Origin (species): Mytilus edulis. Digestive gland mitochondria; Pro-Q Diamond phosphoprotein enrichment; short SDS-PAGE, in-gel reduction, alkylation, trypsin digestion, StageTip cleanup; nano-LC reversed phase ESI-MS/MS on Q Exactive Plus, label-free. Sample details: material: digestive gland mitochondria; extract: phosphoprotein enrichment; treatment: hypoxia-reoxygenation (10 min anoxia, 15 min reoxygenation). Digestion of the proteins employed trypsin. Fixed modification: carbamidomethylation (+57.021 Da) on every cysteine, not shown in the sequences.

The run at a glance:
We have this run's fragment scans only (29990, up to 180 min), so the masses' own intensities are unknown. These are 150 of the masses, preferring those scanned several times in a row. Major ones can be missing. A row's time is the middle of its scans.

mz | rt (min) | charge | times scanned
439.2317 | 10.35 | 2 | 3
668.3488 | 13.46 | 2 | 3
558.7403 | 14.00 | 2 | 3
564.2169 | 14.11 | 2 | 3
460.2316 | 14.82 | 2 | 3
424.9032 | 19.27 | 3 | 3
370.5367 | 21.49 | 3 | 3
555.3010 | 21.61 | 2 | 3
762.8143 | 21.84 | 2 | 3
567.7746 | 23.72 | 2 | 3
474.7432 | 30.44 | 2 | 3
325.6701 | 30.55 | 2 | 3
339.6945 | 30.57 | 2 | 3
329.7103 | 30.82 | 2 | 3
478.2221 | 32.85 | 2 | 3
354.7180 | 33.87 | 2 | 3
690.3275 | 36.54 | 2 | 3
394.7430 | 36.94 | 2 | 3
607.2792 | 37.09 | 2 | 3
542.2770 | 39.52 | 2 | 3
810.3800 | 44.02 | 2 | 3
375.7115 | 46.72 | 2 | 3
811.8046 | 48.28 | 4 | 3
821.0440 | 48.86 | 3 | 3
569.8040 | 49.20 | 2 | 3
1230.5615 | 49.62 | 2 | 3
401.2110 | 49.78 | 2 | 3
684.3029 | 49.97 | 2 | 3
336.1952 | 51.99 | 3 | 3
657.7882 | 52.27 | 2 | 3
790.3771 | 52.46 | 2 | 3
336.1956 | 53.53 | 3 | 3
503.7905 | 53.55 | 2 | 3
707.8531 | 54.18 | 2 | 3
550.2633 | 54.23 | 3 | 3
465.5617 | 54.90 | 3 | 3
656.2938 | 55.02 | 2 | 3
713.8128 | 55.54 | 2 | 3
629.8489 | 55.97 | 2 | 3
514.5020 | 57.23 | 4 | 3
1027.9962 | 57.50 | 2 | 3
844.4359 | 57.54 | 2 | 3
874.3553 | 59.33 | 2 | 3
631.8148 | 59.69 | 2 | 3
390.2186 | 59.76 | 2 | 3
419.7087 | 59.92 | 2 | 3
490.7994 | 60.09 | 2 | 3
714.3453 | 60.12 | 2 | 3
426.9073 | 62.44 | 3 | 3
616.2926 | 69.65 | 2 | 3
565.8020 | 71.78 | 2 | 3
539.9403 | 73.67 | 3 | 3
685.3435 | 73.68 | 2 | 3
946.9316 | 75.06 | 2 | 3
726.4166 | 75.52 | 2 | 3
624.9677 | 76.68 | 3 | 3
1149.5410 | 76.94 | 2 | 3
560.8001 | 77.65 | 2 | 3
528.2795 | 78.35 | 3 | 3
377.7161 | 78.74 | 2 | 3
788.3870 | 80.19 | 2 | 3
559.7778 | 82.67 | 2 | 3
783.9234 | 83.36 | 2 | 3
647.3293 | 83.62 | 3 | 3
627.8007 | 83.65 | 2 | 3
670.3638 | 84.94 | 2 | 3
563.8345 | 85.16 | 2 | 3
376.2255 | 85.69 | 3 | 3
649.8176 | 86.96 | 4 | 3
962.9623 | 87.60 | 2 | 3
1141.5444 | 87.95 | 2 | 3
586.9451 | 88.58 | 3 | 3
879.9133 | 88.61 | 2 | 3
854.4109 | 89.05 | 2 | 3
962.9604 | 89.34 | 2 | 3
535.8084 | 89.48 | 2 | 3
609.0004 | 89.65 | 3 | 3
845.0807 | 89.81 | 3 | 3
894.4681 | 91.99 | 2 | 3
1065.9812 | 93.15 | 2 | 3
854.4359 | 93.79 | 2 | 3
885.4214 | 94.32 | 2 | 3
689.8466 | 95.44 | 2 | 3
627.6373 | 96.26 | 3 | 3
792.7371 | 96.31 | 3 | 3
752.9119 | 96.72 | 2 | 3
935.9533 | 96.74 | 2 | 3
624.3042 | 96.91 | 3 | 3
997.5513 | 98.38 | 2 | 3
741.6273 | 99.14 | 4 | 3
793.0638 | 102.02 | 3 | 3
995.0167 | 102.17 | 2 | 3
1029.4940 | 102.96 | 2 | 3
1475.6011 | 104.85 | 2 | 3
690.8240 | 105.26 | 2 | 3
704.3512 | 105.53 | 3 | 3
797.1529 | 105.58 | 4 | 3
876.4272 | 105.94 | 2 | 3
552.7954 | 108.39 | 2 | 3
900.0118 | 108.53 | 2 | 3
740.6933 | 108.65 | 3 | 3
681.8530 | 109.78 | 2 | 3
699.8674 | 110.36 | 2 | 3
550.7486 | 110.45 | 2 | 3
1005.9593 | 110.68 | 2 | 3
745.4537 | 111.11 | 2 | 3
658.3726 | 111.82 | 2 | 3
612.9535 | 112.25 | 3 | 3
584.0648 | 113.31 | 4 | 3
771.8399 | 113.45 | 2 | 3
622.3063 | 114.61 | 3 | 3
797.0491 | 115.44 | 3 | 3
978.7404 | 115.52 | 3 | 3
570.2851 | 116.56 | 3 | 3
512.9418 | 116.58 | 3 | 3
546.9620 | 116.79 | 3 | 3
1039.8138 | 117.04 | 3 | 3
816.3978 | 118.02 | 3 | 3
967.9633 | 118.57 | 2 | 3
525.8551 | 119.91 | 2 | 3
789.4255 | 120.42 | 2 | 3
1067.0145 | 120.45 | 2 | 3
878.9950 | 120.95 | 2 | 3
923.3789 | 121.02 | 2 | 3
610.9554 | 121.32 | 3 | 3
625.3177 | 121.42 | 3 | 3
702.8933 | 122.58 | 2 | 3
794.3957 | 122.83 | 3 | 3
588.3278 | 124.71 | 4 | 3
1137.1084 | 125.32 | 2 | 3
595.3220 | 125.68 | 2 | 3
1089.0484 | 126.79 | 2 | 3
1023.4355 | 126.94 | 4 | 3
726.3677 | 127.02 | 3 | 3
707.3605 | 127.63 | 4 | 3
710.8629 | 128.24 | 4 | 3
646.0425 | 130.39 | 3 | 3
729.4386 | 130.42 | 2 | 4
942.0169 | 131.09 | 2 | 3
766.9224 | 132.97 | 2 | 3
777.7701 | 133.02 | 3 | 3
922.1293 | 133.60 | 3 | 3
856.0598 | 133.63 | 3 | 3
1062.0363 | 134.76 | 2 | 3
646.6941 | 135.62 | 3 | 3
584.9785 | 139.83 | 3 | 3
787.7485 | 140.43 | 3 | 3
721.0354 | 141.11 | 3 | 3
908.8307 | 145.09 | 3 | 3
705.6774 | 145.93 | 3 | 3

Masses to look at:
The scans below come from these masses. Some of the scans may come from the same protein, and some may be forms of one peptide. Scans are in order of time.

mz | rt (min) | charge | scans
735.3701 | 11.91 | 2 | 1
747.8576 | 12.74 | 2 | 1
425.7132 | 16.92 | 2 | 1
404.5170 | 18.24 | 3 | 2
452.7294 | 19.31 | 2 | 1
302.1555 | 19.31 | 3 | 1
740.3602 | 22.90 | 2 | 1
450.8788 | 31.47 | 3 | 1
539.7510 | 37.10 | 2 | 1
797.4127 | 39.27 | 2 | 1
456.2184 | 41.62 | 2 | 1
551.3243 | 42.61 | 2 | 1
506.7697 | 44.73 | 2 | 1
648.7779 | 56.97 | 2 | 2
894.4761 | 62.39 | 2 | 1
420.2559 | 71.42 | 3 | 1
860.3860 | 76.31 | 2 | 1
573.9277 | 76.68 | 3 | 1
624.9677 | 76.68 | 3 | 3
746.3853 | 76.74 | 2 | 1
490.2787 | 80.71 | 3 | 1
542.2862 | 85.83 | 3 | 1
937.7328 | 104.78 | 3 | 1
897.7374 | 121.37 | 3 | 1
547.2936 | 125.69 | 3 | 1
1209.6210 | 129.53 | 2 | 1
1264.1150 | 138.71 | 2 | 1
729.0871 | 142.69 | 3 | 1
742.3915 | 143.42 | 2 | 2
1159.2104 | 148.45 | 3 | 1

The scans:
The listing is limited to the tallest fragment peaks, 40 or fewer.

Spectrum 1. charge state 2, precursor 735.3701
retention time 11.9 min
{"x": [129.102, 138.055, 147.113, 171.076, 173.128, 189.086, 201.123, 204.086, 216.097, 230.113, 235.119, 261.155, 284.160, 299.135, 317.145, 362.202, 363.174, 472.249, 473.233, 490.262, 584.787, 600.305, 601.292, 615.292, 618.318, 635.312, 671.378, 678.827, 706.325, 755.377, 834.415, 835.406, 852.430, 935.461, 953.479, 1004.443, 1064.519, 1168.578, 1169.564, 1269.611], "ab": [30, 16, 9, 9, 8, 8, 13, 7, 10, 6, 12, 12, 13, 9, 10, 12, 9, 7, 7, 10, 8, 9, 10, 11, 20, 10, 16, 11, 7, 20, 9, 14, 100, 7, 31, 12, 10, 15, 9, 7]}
Call: LSTSQTPHQQTNK - confident
Source protein: carnitine O-palmitoyltransferase (MEDL_21585, A0A8S3RGG0)
Matched peaks: y8 at 953.479, y1-H2O at 129.102, y6 at 755.377, y10 at 1168.578, b3-H2O at 284.160, b2 at 201.123, y3 at 362.202, y2 at 261.155, internal PH at 235.119, y12^2 at 678.827, y9-NH3 at 1064.519, internal TSQ at 317.145, y4 at 490.262, internal SQ at 216.097, y11^2 at 635.312, y1 at 147.113, internal TSQ-H2O at 299.135, internal PHQ at 363.174, internal ST-H2O at 171.076, b8-H2O at 834.415, a2 at 173.128, internal ST at 189.086, y10^2 at 584.787, internal PHQQTN at 706.325, y8-H2O at 935.461, y11 at 1269.611, y4-NH3 at 473.233, y4-H2O at 472.249, internal QT at 230.113

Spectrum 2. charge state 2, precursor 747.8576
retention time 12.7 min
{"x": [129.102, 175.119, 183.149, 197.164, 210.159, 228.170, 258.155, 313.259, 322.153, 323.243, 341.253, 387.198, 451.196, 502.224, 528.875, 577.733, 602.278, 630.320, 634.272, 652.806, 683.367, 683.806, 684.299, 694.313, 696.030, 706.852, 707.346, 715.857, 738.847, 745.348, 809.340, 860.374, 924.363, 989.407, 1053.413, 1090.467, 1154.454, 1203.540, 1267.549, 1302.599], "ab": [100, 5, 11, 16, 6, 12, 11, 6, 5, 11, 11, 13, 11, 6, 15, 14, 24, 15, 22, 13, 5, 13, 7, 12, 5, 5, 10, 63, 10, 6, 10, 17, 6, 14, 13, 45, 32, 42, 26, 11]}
Call: KVITEDDKDEM[+15.9949]R - confident
Source protein: Major facilitator superfamily (MFS) profile domain-containing protein (MEDL_10382, A0A8S3QGH7)
Matched peaks: prec-CH4SO^2 at 715.857, y9-CH4SO at 1090.467, y10-CH4SO at 1203.540, y9 at 1154.454, y10 at 1267.549, y10-CH4SO^2 at 602.278, y10^2 at 634.272, y7-CH4SO at 860.374, y5-CH4SO at 630.320, y9^2 at 577.733, y8-CH4SO at 989.407, y3-CH4SO at 387.198, y11^2 at 683.806, y8 at 1053.413, b2 at 228.170, y5 at 694.313, b3-H2O at 323.243, y2-CH4SO at 258.155, b3 at 341.253, y3 at 451.196, b11-H2O at 1302.599, prec-H2O^2 at 738.847, y6 at 809.340, b2-H2O at 210.159, y6-CH4SO at 745.348, y7 at 924.363, a3 at 313.259, y4-CH4SO at 502.224, y1 at 175.119, y2 at 322.153

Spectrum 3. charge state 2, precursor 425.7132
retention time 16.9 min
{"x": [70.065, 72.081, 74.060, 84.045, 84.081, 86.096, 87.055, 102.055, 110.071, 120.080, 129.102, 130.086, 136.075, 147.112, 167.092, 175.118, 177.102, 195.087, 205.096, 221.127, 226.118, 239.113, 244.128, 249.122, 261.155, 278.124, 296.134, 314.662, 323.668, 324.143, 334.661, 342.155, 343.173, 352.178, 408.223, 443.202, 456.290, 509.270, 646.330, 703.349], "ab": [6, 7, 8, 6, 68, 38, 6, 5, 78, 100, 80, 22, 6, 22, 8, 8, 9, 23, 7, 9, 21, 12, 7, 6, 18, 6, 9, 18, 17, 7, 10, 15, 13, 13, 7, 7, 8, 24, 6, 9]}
Call: FGHTFNK - confident
Source protein: Protein disulfide-isomerase (MEDL_18638, A0A8S3RB33)
Matched peaks: immonium F at 120.080, y1-H2O at 129.102, immonium H at 110.071, immonium K-NH3 at 84.081, y4 at 509.270, internal GH at 195.087, y1-NH3 at 130.086, y1 at 147.112, y5-H2O^2 at 314.662, y2 at 261.155, y5^2 at 323.668, b3 at 342.155, y6-H2O^2 at 343.173, y6^2 at 352.178, internal HT at 239.113, y6 at 703.349, internal GHT at 296.134, a2 at 177.102, internal TF-CO at 221.127, internal GH-CO at 167.092, immonium T at 74.060, b3-H2O at 324.143, y2-NH3 at 244.128, b2 at 205.096, y3 at 408.223, b4 at 443.202, immonium N at 87.055, internal GHT-H2O at 278.124, internal TF at 249.122, y5 at 646.330

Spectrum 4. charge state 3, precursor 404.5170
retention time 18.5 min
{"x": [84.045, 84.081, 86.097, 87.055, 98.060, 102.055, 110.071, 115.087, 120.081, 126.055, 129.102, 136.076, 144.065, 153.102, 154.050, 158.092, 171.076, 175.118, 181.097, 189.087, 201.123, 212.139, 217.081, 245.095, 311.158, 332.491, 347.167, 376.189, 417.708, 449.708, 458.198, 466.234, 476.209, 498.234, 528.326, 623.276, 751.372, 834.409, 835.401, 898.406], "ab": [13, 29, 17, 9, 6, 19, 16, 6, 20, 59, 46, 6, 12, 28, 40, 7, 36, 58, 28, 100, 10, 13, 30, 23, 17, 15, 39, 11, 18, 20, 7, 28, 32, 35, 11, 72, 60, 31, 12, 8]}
Call: SEPM[+15.9949]KFEGDR - confident
Source protein: Protein disulfide-isomerase (MEDL_18638, A0A8S3RB33)
Matched peaks: a2 at 189.087, y5 at 623.276, y6 at 751.372, y1 at 175.118, y3 at 347.167, y8^2 at 498.234, y4 at 476.209, y7-CH4SO at 834.409, b2 at 217.081, immonium K-NH3 at 84.081, y8-CH4SO^2 at 466.234, internal PM[+15.9949] at 245.095, immonium F at 120.081, y7^2 at 449.708, immonium E at 102.055, y7-CH4SO^2 at 417.708, y8^3 at 332.491, immonium E-H2O at 84.045, y6^2 at 376.189, y7 at 898.406, y4-H2O at 458.198, y1-NH3 at 158.092

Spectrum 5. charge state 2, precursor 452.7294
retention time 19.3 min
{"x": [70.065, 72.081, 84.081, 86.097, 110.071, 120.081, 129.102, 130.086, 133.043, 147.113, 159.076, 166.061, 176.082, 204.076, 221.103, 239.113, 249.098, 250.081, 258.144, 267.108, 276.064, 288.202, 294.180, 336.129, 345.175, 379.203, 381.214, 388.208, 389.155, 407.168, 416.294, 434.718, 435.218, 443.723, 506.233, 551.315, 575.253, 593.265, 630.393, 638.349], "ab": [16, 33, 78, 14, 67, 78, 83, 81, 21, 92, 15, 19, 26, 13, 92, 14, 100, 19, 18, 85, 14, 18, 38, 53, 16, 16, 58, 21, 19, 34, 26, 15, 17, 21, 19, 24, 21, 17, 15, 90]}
Call: EHSAVSFK - confident
Source protein: Protein disulfide-isomerase (MEDL_18638, A0A8S3RB33)
Matched peaks: b2-H2O at 249.098, y1 at 147.113, y6 at 638.349, b2 at 267.108, y1-H2O at 129.102, y1-NH3 at 130.086, immonium K-NH3 at 84.081, immonium F at 120.081, immonium H at 110.071, y3 at 381.214, b3-H2O at 336.129, y2 at 294.180, b4-H2O at 407.168, immonium V at 72.081, y5 at 551.315, prec-H2O^2 at 443.723, y7^2 at 388.208, b5-H2O at 506.233, internal SAV at 258.144, b6-H2O at 593.265, internal SAVS at 345.175, y7-H2O^2 at 379.203, internal SA at 159.076, a2 at 239.113

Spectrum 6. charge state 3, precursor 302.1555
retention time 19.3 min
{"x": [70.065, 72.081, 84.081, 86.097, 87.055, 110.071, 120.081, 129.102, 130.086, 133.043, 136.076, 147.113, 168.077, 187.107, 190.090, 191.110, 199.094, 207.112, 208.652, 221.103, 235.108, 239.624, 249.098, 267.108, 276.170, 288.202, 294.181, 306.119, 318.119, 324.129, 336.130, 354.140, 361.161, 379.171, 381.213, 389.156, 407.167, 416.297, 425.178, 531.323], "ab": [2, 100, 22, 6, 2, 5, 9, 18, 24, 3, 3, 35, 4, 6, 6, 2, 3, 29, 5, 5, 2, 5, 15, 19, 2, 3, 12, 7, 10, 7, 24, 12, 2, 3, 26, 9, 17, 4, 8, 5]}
Same neutral mass as scan 5, at another charge and at about the same time. The peaks in common include that scan's b2, y1, y2 and y3.
Call: EHSAVSFK - confident
Source protein: Protein disulfide-isomerase (MEDL_18638, A0A8S3RB33)
Matched peaks: immonium V at 72.081, y1 at 147.113, internal SF-CO at 207.112, y3 at 381.213, y1-NH3 at 130.086, b3-H2O at 336.130, immonium K-NH3 at 84.081, b2 at 267.108, y1-H2O at 129.102, b4-H2O at 407.167, b2-H2O at 249.098, b3 at 354.140, y2 at 294.181, immonium F at 120.081, b4 at 425.178, internal VS at 187.107, immonium H at 110.071, y3^2 at 191.110, internal SF at 235.108, y2-H2O at 276.170

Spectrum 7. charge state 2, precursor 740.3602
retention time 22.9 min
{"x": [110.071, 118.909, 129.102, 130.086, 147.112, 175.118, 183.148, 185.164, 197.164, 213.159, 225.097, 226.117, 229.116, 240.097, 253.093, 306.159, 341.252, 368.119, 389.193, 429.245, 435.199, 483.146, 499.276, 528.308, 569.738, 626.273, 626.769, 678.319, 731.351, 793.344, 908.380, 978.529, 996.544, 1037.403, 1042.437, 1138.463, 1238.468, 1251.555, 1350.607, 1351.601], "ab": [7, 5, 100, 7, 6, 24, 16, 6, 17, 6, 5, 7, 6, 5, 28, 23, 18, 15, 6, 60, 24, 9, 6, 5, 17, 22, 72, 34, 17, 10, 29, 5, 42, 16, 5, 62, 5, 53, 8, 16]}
Call: KVITEDDKDEMR with an M+1 precursor - confident
Source protein: Major facilitator superfamily (MFS) profile domain-containing protein (MEDL_10382, A0A8S3QGH7)
Matched peaks: y9 at 1138.463, y10 at 1251.555, y5 at 678.319, y7 at 908.380, y1 at 175.118, y3 at 435.199, y2 at 306.159, y10^2 at 626.273, b3 at 341.252, prec-NH3^2 at 731.351, y9^2 at 569.738, y8 at 1037.403, y11 13C at 1351.601, y6 at 793.344, y11 at 1350.607, internal VI-CO at 185.164, internal VI at 213.159

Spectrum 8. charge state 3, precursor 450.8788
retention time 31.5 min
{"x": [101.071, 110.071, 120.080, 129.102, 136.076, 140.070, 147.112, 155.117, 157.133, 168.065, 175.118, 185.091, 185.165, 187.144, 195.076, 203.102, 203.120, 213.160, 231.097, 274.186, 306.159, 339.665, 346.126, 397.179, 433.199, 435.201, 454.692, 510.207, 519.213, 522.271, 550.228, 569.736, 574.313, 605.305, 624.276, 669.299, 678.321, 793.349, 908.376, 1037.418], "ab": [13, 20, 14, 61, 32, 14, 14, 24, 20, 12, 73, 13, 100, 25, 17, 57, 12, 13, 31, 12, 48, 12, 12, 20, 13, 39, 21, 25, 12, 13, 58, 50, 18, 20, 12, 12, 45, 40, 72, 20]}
Call: VITEDDKDEMR - confident
Source protein: Major facilitator superfamily (MFS) profile domain-containing protein (MEDL_10382, A0A8S3QGH7)
Matched peaks: a2 at 185.165, y1 at 175.118, y7 at 908.376, y4 at 550.228, internal TE-CO at 203.102, y9^2 at 569.736, y2 at 306.159, y5 at 678.321, y6 at 793.349, y3 at 435.201, internal TE at 231.097, y8-H2O^2 at 510.207, y7^2 at 454.692, y6^2 at 397.179, y8 at 1037.418, b2 at 213.160, y5^2 at 339.665, y8^2 at 519.213, internal TED at 346.126

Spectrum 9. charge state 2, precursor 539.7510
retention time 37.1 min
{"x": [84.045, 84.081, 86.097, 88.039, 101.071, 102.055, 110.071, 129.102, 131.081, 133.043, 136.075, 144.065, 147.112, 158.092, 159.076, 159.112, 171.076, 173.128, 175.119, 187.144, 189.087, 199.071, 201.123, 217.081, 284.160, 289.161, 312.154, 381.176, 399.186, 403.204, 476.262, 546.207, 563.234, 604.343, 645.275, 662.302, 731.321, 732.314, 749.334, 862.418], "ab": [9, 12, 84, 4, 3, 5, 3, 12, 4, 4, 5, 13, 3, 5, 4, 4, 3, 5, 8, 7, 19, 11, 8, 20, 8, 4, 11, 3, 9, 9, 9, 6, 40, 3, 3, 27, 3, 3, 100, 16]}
Call: DTISVCNGGR - confident
Source protein: Uncharacterized protein (MEDL_18151, A0A8S3R3D8)
Matched peaks: y7 at 749.334, immonium L/I at 86.097, y5 at 563.234, y6 at 662.302, b2 at 217.081, a2 at 189.087, y8 at 862.418, b3-H2O at 312.154, b2-H2O at 199.071, b4-H2O at 399.186, y4 at 403.204, y1 at 175.119, internal IS at 201.123, y5-NH3 at 546.207, internal IS-CO at 173.128, y1-NH3 at 158.092, y3 at 289.161, immonium C(cam) at 133.043, a1 at 88.039, y7-NH3 at 732.314, y6-NH3 at 645.275, y7-H2O at 731.321

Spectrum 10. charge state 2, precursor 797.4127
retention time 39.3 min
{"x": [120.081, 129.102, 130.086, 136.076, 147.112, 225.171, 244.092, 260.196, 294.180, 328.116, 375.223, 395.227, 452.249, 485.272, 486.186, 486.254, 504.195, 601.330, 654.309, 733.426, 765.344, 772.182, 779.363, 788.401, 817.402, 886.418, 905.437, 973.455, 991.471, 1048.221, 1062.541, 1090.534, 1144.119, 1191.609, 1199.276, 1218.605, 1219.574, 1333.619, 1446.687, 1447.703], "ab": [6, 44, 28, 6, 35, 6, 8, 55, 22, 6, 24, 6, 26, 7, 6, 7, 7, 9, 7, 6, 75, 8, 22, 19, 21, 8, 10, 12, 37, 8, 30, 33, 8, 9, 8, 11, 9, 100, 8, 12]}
Call: RITTESESSVQDLK with an M+1 precursor - confident
Source protein: Major facilitator superfamily (MFS) profile domain-containing protein (MEDL_10382, A0A8S3QGH7)
Matched peaks: b12 at 1333.619, y2 at 260.196, y1-H2O at 129.102, b9 at 991.471, y1 at 147.112, b10 at 1090.534, a10 at 1062.541, y1-NH3 at 130.086, y3 at 375.223, b7 at 817.402, prec-NH3^2 at 788.401, b9-H2O at 973.455, b5 at 601.330, b8-H2O at 886.418, internal QD at 244.092, y4-NH3 at 486.254, y4-H2O at 485.272

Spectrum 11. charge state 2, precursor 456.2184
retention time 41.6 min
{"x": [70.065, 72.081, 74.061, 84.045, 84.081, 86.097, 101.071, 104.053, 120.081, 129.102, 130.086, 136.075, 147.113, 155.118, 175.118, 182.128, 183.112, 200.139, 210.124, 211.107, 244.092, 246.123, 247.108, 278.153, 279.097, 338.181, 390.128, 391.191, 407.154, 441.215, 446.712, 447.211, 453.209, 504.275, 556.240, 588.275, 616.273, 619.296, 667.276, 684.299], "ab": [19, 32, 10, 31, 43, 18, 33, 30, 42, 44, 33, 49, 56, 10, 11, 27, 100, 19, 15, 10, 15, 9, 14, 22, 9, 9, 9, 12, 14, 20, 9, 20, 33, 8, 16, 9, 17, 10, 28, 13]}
Call: QVQDYMK - confident
Source protein: Protein disulfide-isomerase (MEDL_18638, A0A8S3RB33)
Matched peaks: y1 at 147.113, immonium Y at 136.075, y1-H2O at 129.102, immonium K-NH3 at 84.081, b4-H2O at 453.209, y1-NH3 at 130.086, a1 at 101.071, immonium V at 72.081, immonium Q-NH3 at 84.045, immonium M at 104.053, y5-NH3 at 667.276, y2 at 278.153, prec-H2O^2 at 447.211, y3 at 441.215, a2 at 200.139, b5-H2O at 616.273, y4 at 556.240, internal QD at 244.092, b2-H2O at 210.124, internal QDY at 407.154, y5 at 684.299, b2-NH3 at 211.107, b3-H2O at 338.181, internal DY at 279.097

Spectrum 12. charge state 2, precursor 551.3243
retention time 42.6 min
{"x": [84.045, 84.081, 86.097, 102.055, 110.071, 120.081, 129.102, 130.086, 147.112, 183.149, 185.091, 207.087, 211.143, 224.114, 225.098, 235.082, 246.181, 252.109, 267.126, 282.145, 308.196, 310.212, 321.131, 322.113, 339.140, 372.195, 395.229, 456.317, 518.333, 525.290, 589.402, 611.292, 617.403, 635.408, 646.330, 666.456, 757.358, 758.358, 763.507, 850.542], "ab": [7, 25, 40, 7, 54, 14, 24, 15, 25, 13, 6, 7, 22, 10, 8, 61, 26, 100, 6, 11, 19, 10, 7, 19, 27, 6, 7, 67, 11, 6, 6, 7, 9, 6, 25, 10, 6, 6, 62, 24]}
Call: NHSPPIPLVK - confident
Source protein: Protein disulfide-isomerase (MEDL_18638, A0A8S3RB33)
Matched peaks: b2 at 252.109, y4 at 456.317, y7 at 763.507, b2-NH3 at 235.082, immonium H at 110.071, immonium L/I at 86.097, b3 at 339.140, y2 at 246.181, y1 at 147.112, immonium K-NH3 at 84.081, b6 at 646.330, y8 at 850.542, y1-H2O at 129.102, internal PI at 211.143, internal PPI at 308.196, b3-NH3 at 322.113, y1-NH3 at 130.086, internal PI-CO at 183.149, internal PPIPL at 518.333, internal SPP at 282.145, a2 at 224.114, y6 at 666.456, internal PLV at 310.212, internal PPIPLV at 617.403, internal HS at 225.098, b3-H2O at 321.131, internal HS-H2O at 207.087, internal SPPI at 395.229, b5^2 at 267.126, internal SP at 185.091, b7^2 at 372.195

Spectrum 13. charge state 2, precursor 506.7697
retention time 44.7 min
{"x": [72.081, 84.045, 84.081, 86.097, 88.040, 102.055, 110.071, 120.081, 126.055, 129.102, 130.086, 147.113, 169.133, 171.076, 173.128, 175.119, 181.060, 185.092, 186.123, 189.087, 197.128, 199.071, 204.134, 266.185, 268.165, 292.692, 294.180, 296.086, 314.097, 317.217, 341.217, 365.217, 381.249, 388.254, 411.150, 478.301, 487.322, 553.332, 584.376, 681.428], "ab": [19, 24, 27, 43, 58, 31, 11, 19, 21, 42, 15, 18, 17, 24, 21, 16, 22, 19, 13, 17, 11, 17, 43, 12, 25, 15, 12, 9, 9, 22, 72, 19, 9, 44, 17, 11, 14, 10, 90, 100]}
Call: ESDPPVALGK - confident
Source protein: Protein disulfide-isomerase (MEDL_18638, A0A8S3RB33)
Matched peaks: y7 at 681.428, y6 at 584.376, y7^2 at 341.217, immonium D at 88.040, y4 at 388.254, immonium L/I at 86.097, y2 at 204.134, y1-H2O at 129.102, a1 at 102.055, immonium K-NH3 at 84.081, internal PVA at 268.165, immonium E-H2O at 84.045, y3 at 317.217, immonium V at 72.081, internal PPVA at 365.217, y1 at 147.113, a2 at 189.087, internal PV-CO at 169.133, b2-H2O at 199.071, b4-H2O at 411.150, y1-NH3 at 130.086, y6^2 at 292.692, y5 at 487.322, y2-H2O at 186.123, internal PPV at 294.180, internal PPVAL at 478.301, internal PV at 197.128, internal PVAL at 381.249, b3-H2O at 314.097

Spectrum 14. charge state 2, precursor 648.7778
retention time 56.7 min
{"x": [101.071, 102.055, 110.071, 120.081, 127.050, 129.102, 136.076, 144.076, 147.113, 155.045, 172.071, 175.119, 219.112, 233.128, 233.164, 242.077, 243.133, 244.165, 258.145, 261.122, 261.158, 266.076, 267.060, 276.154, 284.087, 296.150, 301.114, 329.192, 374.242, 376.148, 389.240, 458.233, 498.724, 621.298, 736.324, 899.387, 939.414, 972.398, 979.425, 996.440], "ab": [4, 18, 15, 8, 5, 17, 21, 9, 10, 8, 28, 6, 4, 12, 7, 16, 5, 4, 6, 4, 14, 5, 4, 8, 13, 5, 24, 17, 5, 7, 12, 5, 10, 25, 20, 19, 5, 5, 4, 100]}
Call: NGEPYDYEGPR - confident
Source protein: Protein disulfide-isomerase (MEDL_18638, A0A8S3RB33)
Matched peaks: y8 at 996.440, b2 at 172.071, y5 at 621.298, b3 at 301.114, immonium Y at 136.076, y6 at 736.324, y7 at 899.387, immonium E at 102.055, y3 at 329.192, b3-NH3 at 284.087, internal PY-CO at 233.128, y8^2 at 498.724, a2 at 144.076, b2-NH3 at 155.045, internal PYD at 376.148, y1 at 175.119, y4 at 458.233, internal PY at 261.122

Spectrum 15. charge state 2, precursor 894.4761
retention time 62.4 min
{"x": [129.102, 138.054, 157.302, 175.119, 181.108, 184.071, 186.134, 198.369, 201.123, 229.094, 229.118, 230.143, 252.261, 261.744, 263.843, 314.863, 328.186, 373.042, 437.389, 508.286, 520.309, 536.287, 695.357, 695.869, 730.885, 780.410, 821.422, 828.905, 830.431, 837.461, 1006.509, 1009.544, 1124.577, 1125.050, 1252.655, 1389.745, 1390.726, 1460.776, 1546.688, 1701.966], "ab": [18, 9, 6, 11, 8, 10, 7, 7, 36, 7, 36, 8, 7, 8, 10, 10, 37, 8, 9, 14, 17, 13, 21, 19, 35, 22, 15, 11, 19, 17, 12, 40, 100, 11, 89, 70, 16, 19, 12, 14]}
Call: DIVAHKDDFARPLYK - confident
Source protein: Major facilitator superfamily (MFS) profile domain-containing protein (MEDL_10382, A0A8S3QGH7)
Matched peaks: y9 at 1124.577, y10 at 1252.655, y11 at 1389.745, y8 at 1009.544, b3 at 328.186, b2 at 229.118, a2 at 201.123, y12^2 at 730.885, y13^2 at 780.410, y11^2 at 695.357, y12 at 1460.776, y1-H2O at 129.102, y4 at 520.309, b14^2 at 821.422, a5 at 508.286, b5 at 536.287

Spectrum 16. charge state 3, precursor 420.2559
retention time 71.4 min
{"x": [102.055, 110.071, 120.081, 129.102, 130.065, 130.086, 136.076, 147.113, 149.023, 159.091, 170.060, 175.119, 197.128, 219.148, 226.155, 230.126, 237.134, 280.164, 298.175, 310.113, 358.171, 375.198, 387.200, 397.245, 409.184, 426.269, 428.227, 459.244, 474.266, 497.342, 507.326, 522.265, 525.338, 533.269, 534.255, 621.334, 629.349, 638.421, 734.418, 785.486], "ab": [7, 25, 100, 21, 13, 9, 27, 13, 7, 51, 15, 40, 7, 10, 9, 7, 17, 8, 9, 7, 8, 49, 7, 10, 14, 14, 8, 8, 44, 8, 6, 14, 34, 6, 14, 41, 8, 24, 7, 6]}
Call: KPSIVIFVAER - confident
Source protein: Protein disulfide-isomerase (MEDL_18638, A0A8S3RB33)
Matched peaks: immonium F at 120.081, y3 at 375.198, y4 at 474.266, y5 at 621.334, y1 at 175.119, b5 at 525.338, b6 at 638.421, b4 at 426.269, internal PSIV at 397.245, b2 at 226.155, internal PSI at 298.175, internal PSI-H2O at 280.164, y3-NH3 at 358.171, a5 at 497.342, y6 at 734.418, immonium E at 102.055, b7 at 785.486, b5-H2O at 507.326

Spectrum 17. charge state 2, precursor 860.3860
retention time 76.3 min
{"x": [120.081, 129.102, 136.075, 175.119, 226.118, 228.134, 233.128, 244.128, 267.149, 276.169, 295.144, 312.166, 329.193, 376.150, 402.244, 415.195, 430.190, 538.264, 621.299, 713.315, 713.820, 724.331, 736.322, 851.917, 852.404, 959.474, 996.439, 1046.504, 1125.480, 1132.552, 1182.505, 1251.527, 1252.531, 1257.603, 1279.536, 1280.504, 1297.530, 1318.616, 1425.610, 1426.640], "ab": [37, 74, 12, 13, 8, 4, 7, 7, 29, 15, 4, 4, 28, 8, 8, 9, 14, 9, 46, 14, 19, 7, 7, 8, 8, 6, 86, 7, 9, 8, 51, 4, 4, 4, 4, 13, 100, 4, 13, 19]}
Relative to scan 14, the neutral mass is about 423.22 Da heavier. The peaks in common include that scan's y1, y3, y5, y6 and y8. Moved by the same mass: scan 14's b3 to 724.331 (b6 here).
Call: FFKN[+0.9840]GEPYDYEGPR - confident
Source protein: Protein disulfide-isomerase (MEDL_18638, A0A8S3RB33)
Matched peaks: y11 at 1297.530, y8 at 996.439, y10 at 1182.505, y5 at 621.299, immonium F at 120.081, a2 at 267.149, y3 at 329.193, y12^2 13C at 713.820, internal FK at 276.169, internal KN[+0.9840]GE at 430.190, y12^2 at 713.315, y11-NH3 at 1280.504, y1 at 175.119, immonium Y at 136.075, b4 at 538.264, y9 at 1125.480, internal PYD at 376.150, y6 at 736.322, internal KN[+0.9840] at 244.128, b6 at 724.331, y3-NH3 at 312.166, b2 at 295.144

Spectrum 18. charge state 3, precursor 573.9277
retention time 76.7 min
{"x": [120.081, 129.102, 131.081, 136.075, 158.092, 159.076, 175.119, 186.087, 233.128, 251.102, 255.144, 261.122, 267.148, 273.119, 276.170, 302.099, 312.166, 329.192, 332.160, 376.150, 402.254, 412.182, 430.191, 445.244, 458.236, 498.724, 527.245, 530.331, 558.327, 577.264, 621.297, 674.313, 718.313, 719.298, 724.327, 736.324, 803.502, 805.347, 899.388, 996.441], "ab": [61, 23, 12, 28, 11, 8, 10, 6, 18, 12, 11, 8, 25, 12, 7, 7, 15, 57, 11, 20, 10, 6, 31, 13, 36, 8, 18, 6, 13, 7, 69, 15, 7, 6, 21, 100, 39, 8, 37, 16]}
Same neutral mass as scan 17, at another charge and at about the same time. Recurring here: that scan's b6, y1, y3, y5, y6 and y8.
Call: FFKN[+0.9840]GEPYDYEGPR - probable
Source protein: Protein disulfide-isomerase (MEDL_18638, A0A8S3RB33)
Matched peaks: y6 at 736.324, y5 at 621.297, immonium F at 120.081, y3 at 329.192, y7 at 899.388, y4 at 458.236, internal KN[+0.9840]GE at 430.191, immonium Y at 136.075, a2 at 267.148, b6 at 724.327, internal PYD at 376.150, y8 at 996.441, y3-NH3 at 312.166, y2-NH3 at 255.144, y1-NH3 at 158.092, y1 at 175.119, b4-NH3^2 at 261.122, y8^2 at 498.724, internal N[+0.9840]GE at 302.099, internal FK at 276.170, y6-H2O at 718.313, y6-NH3 at 719.298

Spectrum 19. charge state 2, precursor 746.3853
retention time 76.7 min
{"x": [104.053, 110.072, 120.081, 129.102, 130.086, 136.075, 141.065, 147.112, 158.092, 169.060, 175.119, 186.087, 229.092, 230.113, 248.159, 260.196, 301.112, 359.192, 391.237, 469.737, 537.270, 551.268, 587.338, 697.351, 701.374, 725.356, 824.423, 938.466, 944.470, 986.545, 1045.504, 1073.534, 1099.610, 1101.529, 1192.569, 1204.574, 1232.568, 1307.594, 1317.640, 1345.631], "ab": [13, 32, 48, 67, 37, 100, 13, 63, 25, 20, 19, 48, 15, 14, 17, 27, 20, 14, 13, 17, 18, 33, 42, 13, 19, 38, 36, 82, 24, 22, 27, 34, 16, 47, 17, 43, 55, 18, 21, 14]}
Call: GPRDEGIVNYMIK - confident
Source protein: Protein disulfide-isomerase (MEDL_18638, A0A8S3RB33)
Matched peaks: immonium Y at 136.075, b9 at 938.466, y1-H2O at 129.102, y1 at 147.112, b11 at 1232.568, b10 at 1101.529, a11 at 1204.574, b7 at 725.356, y1-NH3 at 130.086, b8 at 824.423, a10 at 1073.534, b10^2 at 551.268, y2 at 260.196, y4-NH3 at 537.270, b9^2 at 469.737, immonium M at 104.053, y3 at 391.237

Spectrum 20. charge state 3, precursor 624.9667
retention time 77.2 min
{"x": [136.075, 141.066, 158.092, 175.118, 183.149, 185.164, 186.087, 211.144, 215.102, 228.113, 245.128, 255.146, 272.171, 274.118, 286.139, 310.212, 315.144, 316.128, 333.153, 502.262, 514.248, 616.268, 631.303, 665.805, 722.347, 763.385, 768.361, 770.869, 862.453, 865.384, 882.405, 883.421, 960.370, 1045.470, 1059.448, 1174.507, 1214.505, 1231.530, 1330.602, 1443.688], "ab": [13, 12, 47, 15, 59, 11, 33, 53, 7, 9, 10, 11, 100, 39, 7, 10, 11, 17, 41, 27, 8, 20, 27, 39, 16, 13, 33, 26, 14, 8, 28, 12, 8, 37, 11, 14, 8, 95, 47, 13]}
Call: NAFPLVGEYNHETEPR - confident
Source protein: Protein disulfide-isomerase (MEDL_18638, A0A8S3RB33)
Matched peaks: y2 at 272.171, y10 at 1231.530, internal PL-CO at 183.149, internal PL at 211.144, y11 at 1330.602, a2 at 158.092, b3 at 333.153, y11^2 at 665.805, y8 at 1045.470, y6 at 768.361, b2 at 186.087, y7 at 882.405, y5 at 631.303, y4 at 502.262, y13^2 at 770.869, y10^2 at 616.268, b3-NH3 at 316.128, y12^2 at 722.347, y1 at 175.118, y9 at 1174.507, y12 at 1443.688, immonium Y at 136.075, y2-NH3 at 255.146, b3-H2O at 315.144, internal PLV at 310.212, internal FP at 245.128, y13^3 at 514.248, y10-NH3 at 1214.505, y7-NH3 at 865.384, internal VGE at 286.139

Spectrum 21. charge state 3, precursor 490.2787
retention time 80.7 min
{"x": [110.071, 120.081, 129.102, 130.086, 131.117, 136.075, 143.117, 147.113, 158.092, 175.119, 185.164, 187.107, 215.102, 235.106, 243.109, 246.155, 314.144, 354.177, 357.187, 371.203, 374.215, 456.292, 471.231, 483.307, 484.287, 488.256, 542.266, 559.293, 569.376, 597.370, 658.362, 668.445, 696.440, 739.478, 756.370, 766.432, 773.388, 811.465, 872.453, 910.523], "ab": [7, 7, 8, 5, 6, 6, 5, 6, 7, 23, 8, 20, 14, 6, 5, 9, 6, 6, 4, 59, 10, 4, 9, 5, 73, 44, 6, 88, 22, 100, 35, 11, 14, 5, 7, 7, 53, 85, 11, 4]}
Call: RVDILVDVANQAR - confident
Source protein: Protein disulfide-isomerase (MEDL_18638, A0A8S3RB33)
Matched peaks: b5 at 597.370, y5 at 559.293, b7 at 811.465, b4 at 484.287, b3 at 371.203, y7 at 773.388, y4 at 488.256, y6 at 658.362, y1 at 175.119, a5 at 569.376, internal VD-CO at 187.107, internal VD at 215.102, b6 at 696.440, y8 at 872.453, a6 at 668.445, y3 at 374.215, y4-NH3 at 471.231, y2 at 246.155, b2-NH3^2 at 120.081, y1-NH3 at 158.092, y5-NH3 at 542.266, b3-NH3 at 354.177, internal ANQ at 314.144, internal NQ at 243.109, y3-NH3 at 357.187, a4 at 456.292

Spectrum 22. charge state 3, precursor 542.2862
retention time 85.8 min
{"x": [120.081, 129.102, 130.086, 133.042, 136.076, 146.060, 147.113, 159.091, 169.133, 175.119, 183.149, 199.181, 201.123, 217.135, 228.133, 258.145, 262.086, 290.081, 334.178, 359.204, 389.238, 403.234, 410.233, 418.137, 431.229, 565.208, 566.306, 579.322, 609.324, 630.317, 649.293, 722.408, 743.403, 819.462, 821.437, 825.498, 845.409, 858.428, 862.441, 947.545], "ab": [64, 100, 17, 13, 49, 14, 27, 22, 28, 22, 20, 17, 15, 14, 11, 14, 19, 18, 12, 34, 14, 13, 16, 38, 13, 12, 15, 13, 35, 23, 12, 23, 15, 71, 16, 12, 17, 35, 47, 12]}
Call: CEQFLKPIGYLEK - confident
Source protein: Amine oxidase (MEDL_38890, A0A8S3SXH4)
Matched peaks: y1-H2O at 129.102, y7 at 819.462, immonium F at 120.081, immonium Y at 136.076, b3 at 418.137, y5 at 609.324, y1 at 147.113, y6 at 722.408, a2 at 262.086, b2 at 290.081, y1-NH3 at 130.086, y7^2 at 410.233, y2-H2O at 258.145, y3 at 389.238, internal PIGY at 431.229, a1 at 133.042, internal IGY at 334.178, b4 at 565.208, y8 at 947.545

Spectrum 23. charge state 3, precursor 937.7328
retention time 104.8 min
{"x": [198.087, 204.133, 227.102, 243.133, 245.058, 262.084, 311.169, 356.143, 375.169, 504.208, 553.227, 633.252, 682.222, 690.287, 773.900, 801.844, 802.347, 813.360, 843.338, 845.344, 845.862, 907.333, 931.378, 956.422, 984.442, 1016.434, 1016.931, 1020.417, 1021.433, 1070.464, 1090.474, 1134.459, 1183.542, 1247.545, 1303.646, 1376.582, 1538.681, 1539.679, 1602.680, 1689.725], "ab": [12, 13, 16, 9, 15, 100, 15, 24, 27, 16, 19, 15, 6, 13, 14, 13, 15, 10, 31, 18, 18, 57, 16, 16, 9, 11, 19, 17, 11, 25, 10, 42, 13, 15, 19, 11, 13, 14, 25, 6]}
Call: NM[+15.9949]LEEFGLGDSPEEINIGCHSM[+15.9949]DGK - confident
Source protein: Protein disulfide-isomerase (MEDL_18638, A0A8S3RB33)
Matched peaks: b2 at 262.084, y8 at 907.333, y10 at 1134.459, y8-CH4SO at 843.338, b3 at 375.169, y14 at 1602.680, y10-CH4SO at 1070.464, internal PEE at 356.143, y19^2 13C at 1016.931, y5 at 553.227, y9 at 1020.417, b4 at 504.208, y17^2 at 931.378, y9-CH4SO at 956.422, internal PE at 227.102, b5 at 633.252, b2-NH3 at 245.058, y11 at 1247.545, b3-CH4SO at 311.169, y14^2 13C at 802.347, y14-CH4SO 13C at 1539.679, y6 at 690.287, y14-CH4SO at 1538.681, y2 at 204.133, y11-CH4SO at 1183.542, y14^2 at 801.844, b2-CH4SO at 198.087, y19^2 at 1016.434, y12 at 1376.582, y19-CH4SO^2 at 984.442, internal LE at 243.133, y15 at 1689.725

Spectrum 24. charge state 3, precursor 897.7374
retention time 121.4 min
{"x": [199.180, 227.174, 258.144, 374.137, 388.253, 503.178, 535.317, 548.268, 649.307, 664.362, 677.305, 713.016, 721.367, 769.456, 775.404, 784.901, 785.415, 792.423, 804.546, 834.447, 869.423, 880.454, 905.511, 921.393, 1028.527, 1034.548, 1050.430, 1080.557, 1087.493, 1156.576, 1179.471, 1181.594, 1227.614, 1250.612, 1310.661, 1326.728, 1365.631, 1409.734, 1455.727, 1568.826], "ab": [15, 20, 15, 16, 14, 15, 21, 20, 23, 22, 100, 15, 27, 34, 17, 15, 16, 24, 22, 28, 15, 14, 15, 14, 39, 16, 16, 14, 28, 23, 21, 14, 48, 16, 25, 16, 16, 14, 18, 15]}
Call: RYPMEPM[+15.9949]EEFDSEEIQEFLQK - confident
Source protein: Protein disulfide-isomerase (MEDL_18638, A0A8S3RB33)
Matched peaks: b5 at 677.305, y6 at 792.423, a5 at 649.307, y5 at 664.362, b9 at 1179.471, y4 at 535.317, b4 at 548.268, y6-NH3 at 775.404, y10 at 1250.612, internal EPM[+15.9949] at 374.137, b8 at 1050.430, y11 at 1365.631, y8 at 1034.548, y2-NH3 at 258.144, internal EPM[+15.9949]E at 503.178, y7 at 905.511, b7 at 921.393, y3 at 388.253

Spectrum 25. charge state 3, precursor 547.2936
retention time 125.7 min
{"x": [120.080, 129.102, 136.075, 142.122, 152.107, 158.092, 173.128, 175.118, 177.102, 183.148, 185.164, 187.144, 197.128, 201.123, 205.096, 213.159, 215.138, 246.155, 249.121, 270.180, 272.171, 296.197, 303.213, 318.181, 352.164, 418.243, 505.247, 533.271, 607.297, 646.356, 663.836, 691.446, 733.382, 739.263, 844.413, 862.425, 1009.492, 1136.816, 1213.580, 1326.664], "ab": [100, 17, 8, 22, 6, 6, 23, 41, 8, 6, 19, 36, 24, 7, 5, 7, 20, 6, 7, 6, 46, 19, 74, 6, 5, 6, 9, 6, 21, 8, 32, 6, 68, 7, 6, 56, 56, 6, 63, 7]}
Call: LTVIGFFESVEDKR - confident
Source protein: Protein disulfide-isomerase (MEDL_18638, A0A8S3RB33)
Matched peaks: immonium F at 120.080, y2 at 303.213, y6 at 733.382, y10 at 1213.580, y8 at 1009.492, y7 at 862.425, y1 at 175.118, a2 at 187.144, y11^2 at 663.836, b2-H2O at 197.128, internal TV-CO at 173.128, y10^2 at 607.297, b2 at 215.138, internal VI-CO at 185.164, b3-H2O at 296.197, y8^2 at 505.247, internal GF-CO at 177.102, y5 at 646.356, internal VI at 213.159, internal TV at 201.123, y11 at 1326.664, y1-NH3 at 158.092, internal IGF at 318.181, y3 at 418.243, y7-H2O at 844.413, internal VIG at 270.180, internal GF at 205.096, internal GFF at 352.164

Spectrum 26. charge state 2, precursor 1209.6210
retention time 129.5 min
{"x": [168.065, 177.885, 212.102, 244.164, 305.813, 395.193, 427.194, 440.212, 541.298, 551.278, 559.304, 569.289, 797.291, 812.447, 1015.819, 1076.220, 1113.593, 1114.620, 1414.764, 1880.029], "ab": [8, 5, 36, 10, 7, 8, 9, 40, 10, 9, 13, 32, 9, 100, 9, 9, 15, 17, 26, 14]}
Call: SQPNIDSYVTSITSIPGVSEVPK - possible
Source protein: Major facilitator superfamily (MFS) profile domain-containing protein (MEDL_10382, A0A8S3QGH7), if the peptide is right
Matched peaks: y8 at 812.447, internal PNID at 440.212, internal PN at 212.102, internal PGVSEV at 569.289, y14 at 1414.764, y11 at 1113.593, y5 at 559.304, y5-H2O at 541.298, y2 at 244.164, b4 at 427.194

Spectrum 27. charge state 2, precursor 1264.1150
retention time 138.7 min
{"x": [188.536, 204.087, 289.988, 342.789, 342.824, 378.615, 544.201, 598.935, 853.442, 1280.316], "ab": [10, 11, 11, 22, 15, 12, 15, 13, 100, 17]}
Call: ENKLNEEESDIWSVPSEFFVK with an M+1 precursor - possible
Source protein: Major facilitator superfamily (MFS) profile domain-containing protein (MEDL_10382, A0A8S3QGH7), if the peptide is right
Matched peaks: y7 at 853.442

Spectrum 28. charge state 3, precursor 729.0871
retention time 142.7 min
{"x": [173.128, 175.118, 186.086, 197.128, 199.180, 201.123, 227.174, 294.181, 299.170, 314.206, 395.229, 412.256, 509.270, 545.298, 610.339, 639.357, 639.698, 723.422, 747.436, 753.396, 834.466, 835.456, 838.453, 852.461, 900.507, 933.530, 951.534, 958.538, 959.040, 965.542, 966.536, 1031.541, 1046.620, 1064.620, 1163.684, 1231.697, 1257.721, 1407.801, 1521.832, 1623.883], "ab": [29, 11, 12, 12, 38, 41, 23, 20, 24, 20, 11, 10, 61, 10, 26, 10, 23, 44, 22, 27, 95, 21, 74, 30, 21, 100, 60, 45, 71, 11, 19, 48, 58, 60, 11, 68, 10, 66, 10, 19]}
Call: GVIPPVTNPFVLLDLNHAIR - confident
Source protein: Amine oxidase (MEDL_38890, A0A8S3SXH4)
Matched peaks: y8-H2O at 933.530, y7 at 838.453, y17^2 13C at 959.040, y12 at 1407.801, internal PPVTN at 509.270, y8 at 951.534, y9 at 1064.620, y17^2 at 958.538, y6 at 723.422, internal LL-CO at 199.180, y5 at 610.339, internal LL at 227.174, internal PPV at 294.181, internal PV at 197.128, y1 at 175.118, y10 at 1163.684, internal PPVT at 395.229, y17^3 at 639.357
Probably co-isolated: TVLIMELINNVAK/2 at m/z 729.42, with b2 at 201.123, b3 at 314.206, y5 at 545.298, y8 at 900.507, y11 at 1257.721

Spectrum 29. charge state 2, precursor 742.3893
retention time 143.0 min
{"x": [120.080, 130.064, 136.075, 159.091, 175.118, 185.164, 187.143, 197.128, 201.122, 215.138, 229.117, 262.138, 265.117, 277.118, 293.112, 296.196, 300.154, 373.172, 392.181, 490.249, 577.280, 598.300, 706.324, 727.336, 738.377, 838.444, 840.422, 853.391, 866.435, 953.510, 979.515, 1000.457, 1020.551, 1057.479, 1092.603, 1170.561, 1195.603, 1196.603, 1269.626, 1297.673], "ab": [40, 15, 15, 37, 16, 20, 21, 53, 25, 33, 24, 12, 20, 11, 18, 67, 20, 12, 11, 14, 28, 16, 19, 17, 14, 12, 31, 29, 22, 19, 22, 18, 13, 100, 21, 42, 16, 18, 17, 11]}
Relative to scan 25, this peptide measures about 156.09 Da lighter. Shared peaks include that scan's b2. Shifted by that mass: scan 25's y5 to 490.249 (y4 here), y6 to 577.280 (y5 here), y7 to 706.324 (y6 here), y8 to 853.391 (y7 here), y10 to 1057.479 (y9 here).
Call: LTVIGFFESVEDK - confident
Source protein: Protein disulfide-isomerase (MEDL_18638, A0A8S3RB33)
Matched peaks: y9 at 1057.479, b3-H2O at 296.196, b2-H2O at 197.128, y10 at 1170.561, immonium F at 120.080, b2 at 215.138, y7 at 853.391, y5 at 577.280, internal TV at 201.122, internal VE at 229.117, a2 at 187.143, y6 at 706.324, y8 at 1000.457, y11 at 1269.626, y4 at 490.249, y2 at 262.138, y3-H2O at 373.172, internal FE at 277.118

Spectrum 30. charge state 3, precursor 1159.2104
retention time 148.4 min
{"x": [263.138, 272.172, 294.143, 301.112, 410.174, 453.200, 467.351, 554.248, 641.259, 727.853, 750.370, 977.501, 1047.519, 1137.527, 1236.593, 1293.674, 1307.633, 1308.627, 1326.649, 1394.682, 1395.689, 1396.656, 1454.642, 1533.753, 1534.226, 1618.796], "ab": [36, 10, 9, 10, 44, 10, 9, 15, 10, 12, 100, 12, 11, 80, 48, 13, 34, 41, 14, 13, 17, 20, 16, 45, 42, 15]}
Call: YVM[+15.9949]PPLYSSLHDISDEFASAVCNLPVTYDR - probable
Source protein: Uncharacterized protein (MEDL_18151, A0A8S3R3D8)
Matched peaks: y6 at 750.370, y9 at 1137.527, y10 at 1236.593, y27^2 at 1533.753, b3 at 410.174, y11 13C at 1308.627, b2 at 263.138, y11 at 1307.633, y12 13C at 1395.689, y4 at 554.248, y12 at 1394.682, y8 at 977.501, y3 at 453.200

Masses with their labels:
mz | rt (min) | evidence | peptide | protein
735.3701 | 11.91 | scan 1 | LSTSQTPHQQTNK | carnitine O-palmitoyltransferase (A0A8S3RGG0)
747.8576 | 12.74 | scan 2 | KVITEDDKDEM[+15.9949]R | Major facilitator superfamily (MFS) profile domain-containing protein (A0A8S3QGH7)
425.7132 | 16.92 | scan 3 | FGHTFNK | Protein disulfide-isomerase (A0A8S3RB33)
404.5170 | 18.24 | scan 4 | SEPM[+15.9949]KFEGDR | Protein disulfide-isomerase (A0A8S3RB33)
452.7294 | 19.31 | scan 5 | EHSAVSFK | Protein disulfide-isomerase (A0A8S3RB33)
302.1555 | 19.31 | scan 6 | EHSAVSFK | Protein disulfide-isomerase (A0A8S3RB33)
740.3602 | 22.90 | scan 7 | KVITEDDKDEMR with an M+1 precursor | Major facilitator superfamily (MFS) profile domain-containing protein (A0A8S3QGH7)
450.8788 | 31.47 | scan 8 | VITEDDKDEMR | Major facilitator superfamily (MFS) profile domain-containing protein (A0A8S3QGH7)
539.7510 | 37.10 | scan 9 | DTISVCNGGR | Uncharacterized protein (A0A8S3R3D8)
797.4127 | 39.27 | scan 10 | RITTESESSVQDLK with an M+1 precursor | Major facilitator superfamily (MFS) profile domain-containing protein (A0A8S3QGH7)
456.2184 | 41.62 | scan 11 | QVQDYMK | Protein disulfide-isomerase (A0A8S3RB33)
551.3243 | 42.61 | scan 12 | NHSPPIPLVK | Protein disulfide-isomerase (A0A8S3RB33)
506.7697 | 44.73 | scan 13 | ESDPPVALGK | Protein disulfide-isomerase (A0A8S3RB33)
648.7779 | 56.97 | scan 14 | NGEPYDYEGPR | Protein disulfide-isomerase (A0A8S3RB33)
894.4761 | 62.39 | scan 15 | DIVAHKDDFARPLYK | Major facilitator superfamily (MFS) profile domain-containing protein (A0A8S3QGH7)
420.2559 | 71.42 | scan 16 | KPSIVIFVAER | Protein disulfide-isomerase (A0A8S3RB33)
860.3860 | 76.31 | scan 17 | FFKN[+0.9840]GEPYDYEGPR | Protein disulfide-isomerase (A0A8S3RB33)
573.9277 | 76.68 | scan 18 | FFKN[+0.9840]GEPYDYEGPR | Protein disulfide-isomerase (A0A8S3RB33)
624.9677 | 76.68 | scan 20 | NAFPLVGEYNHETEPR | Protein disulfide-isomerase (A0A8S3RB33)
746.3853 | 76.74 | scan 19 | GPRDEGIVNYMIK | Protein disulfide-isomerase (A0A8S3RB33)
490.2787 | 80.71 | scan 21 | RVDILVDVANQAR | Protein disulfide-isomerase (A0A8S3RB33)
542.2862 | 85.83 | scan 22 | CEQFLKPIGYLEK | Amine oxidase (A0A8S3SXH4)
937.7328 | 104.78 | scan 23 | NM[+15.9949]LEEFGLGDSPEEINIGCHSM[+15.9949]DGK | Protein disulfide-isomerase (A0A8S3RB33)
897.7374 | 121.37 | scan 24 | RYPMEPM[+15.9949]EEFDSEEIQEFLQK | Protein disulfide-isomerase (A0A8S3RB33)
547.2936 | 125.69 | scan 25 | LTVIGFFESVEDKR | Protein disulfide-isomerase (A0A8S3RB33)
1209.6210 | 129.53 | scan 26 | SQPNIDSYVTSITSIPGVSEVPK (uncertain) | Major facilitator superfamily (MFS) profile domain-containing protein (A0A8S3QGH7), if the peptide is right
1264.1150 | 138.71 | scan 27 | ENKLNEEESDIWSVPSEFFVK with an M+1 precursor (uncertain) | Major facilitator superfamily (MFS) profile domain-containing protein (A0A8S3QGH7), if the peptide is right
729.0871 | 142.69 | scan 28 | GVIPPVTNPFVLLDLNHAIR | Amine oxidase (A0A8S3SXH4)
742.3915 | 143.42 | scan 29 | LTVIGFFESVEDK | Protein disulfide-isomerase (A0A8S3RB33)
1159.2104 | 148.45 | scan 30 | YVM[+15.9949]PPLYSSLHDISDEFASAVCNLPVTYDR | Uncharacterized protein (A0A8S3R3D8)

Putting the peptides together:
- Scans 2, 7, 8, 10 and 15: 4 peptides of Major facilitator superfamily (MFS) profile domain-containing protein (MEDL_10382, A0A8S3QGH7). These scans cover residues 106-117, 129-142 and 285-299 of its 576 residues. Scans 26 and 27 may belong here too.
- Scans 3, 4, 5, 6, 11, 12, 13, 14, 16, 17, 18, 19, 20, 21, 23, 24, 25 and 29: 16 peptides of Protein disulfide-isomerase (MEDL_18638, A0A8S3RB33). These scans cover residues 86-95, 118-131, 201-210, 244-256, 270-276, 280-305, 310-316, 326-336, 365-380, 433-478, 585-594 and 605-612 of its 617 residues.
- Scans 9 and 30: 2 peptides of Uncharacterized protein (MEDL_18151, A0A8S3R3D8). These scans cover residues 142-151 and 154-183 of its 199 residues.
- Scans 22 and 28: 2 peptides of Amine oxidase (MEDL_38890, A0A8S3SXH4). These scans cover residues 103-122 and 374-386 of its 505 residues.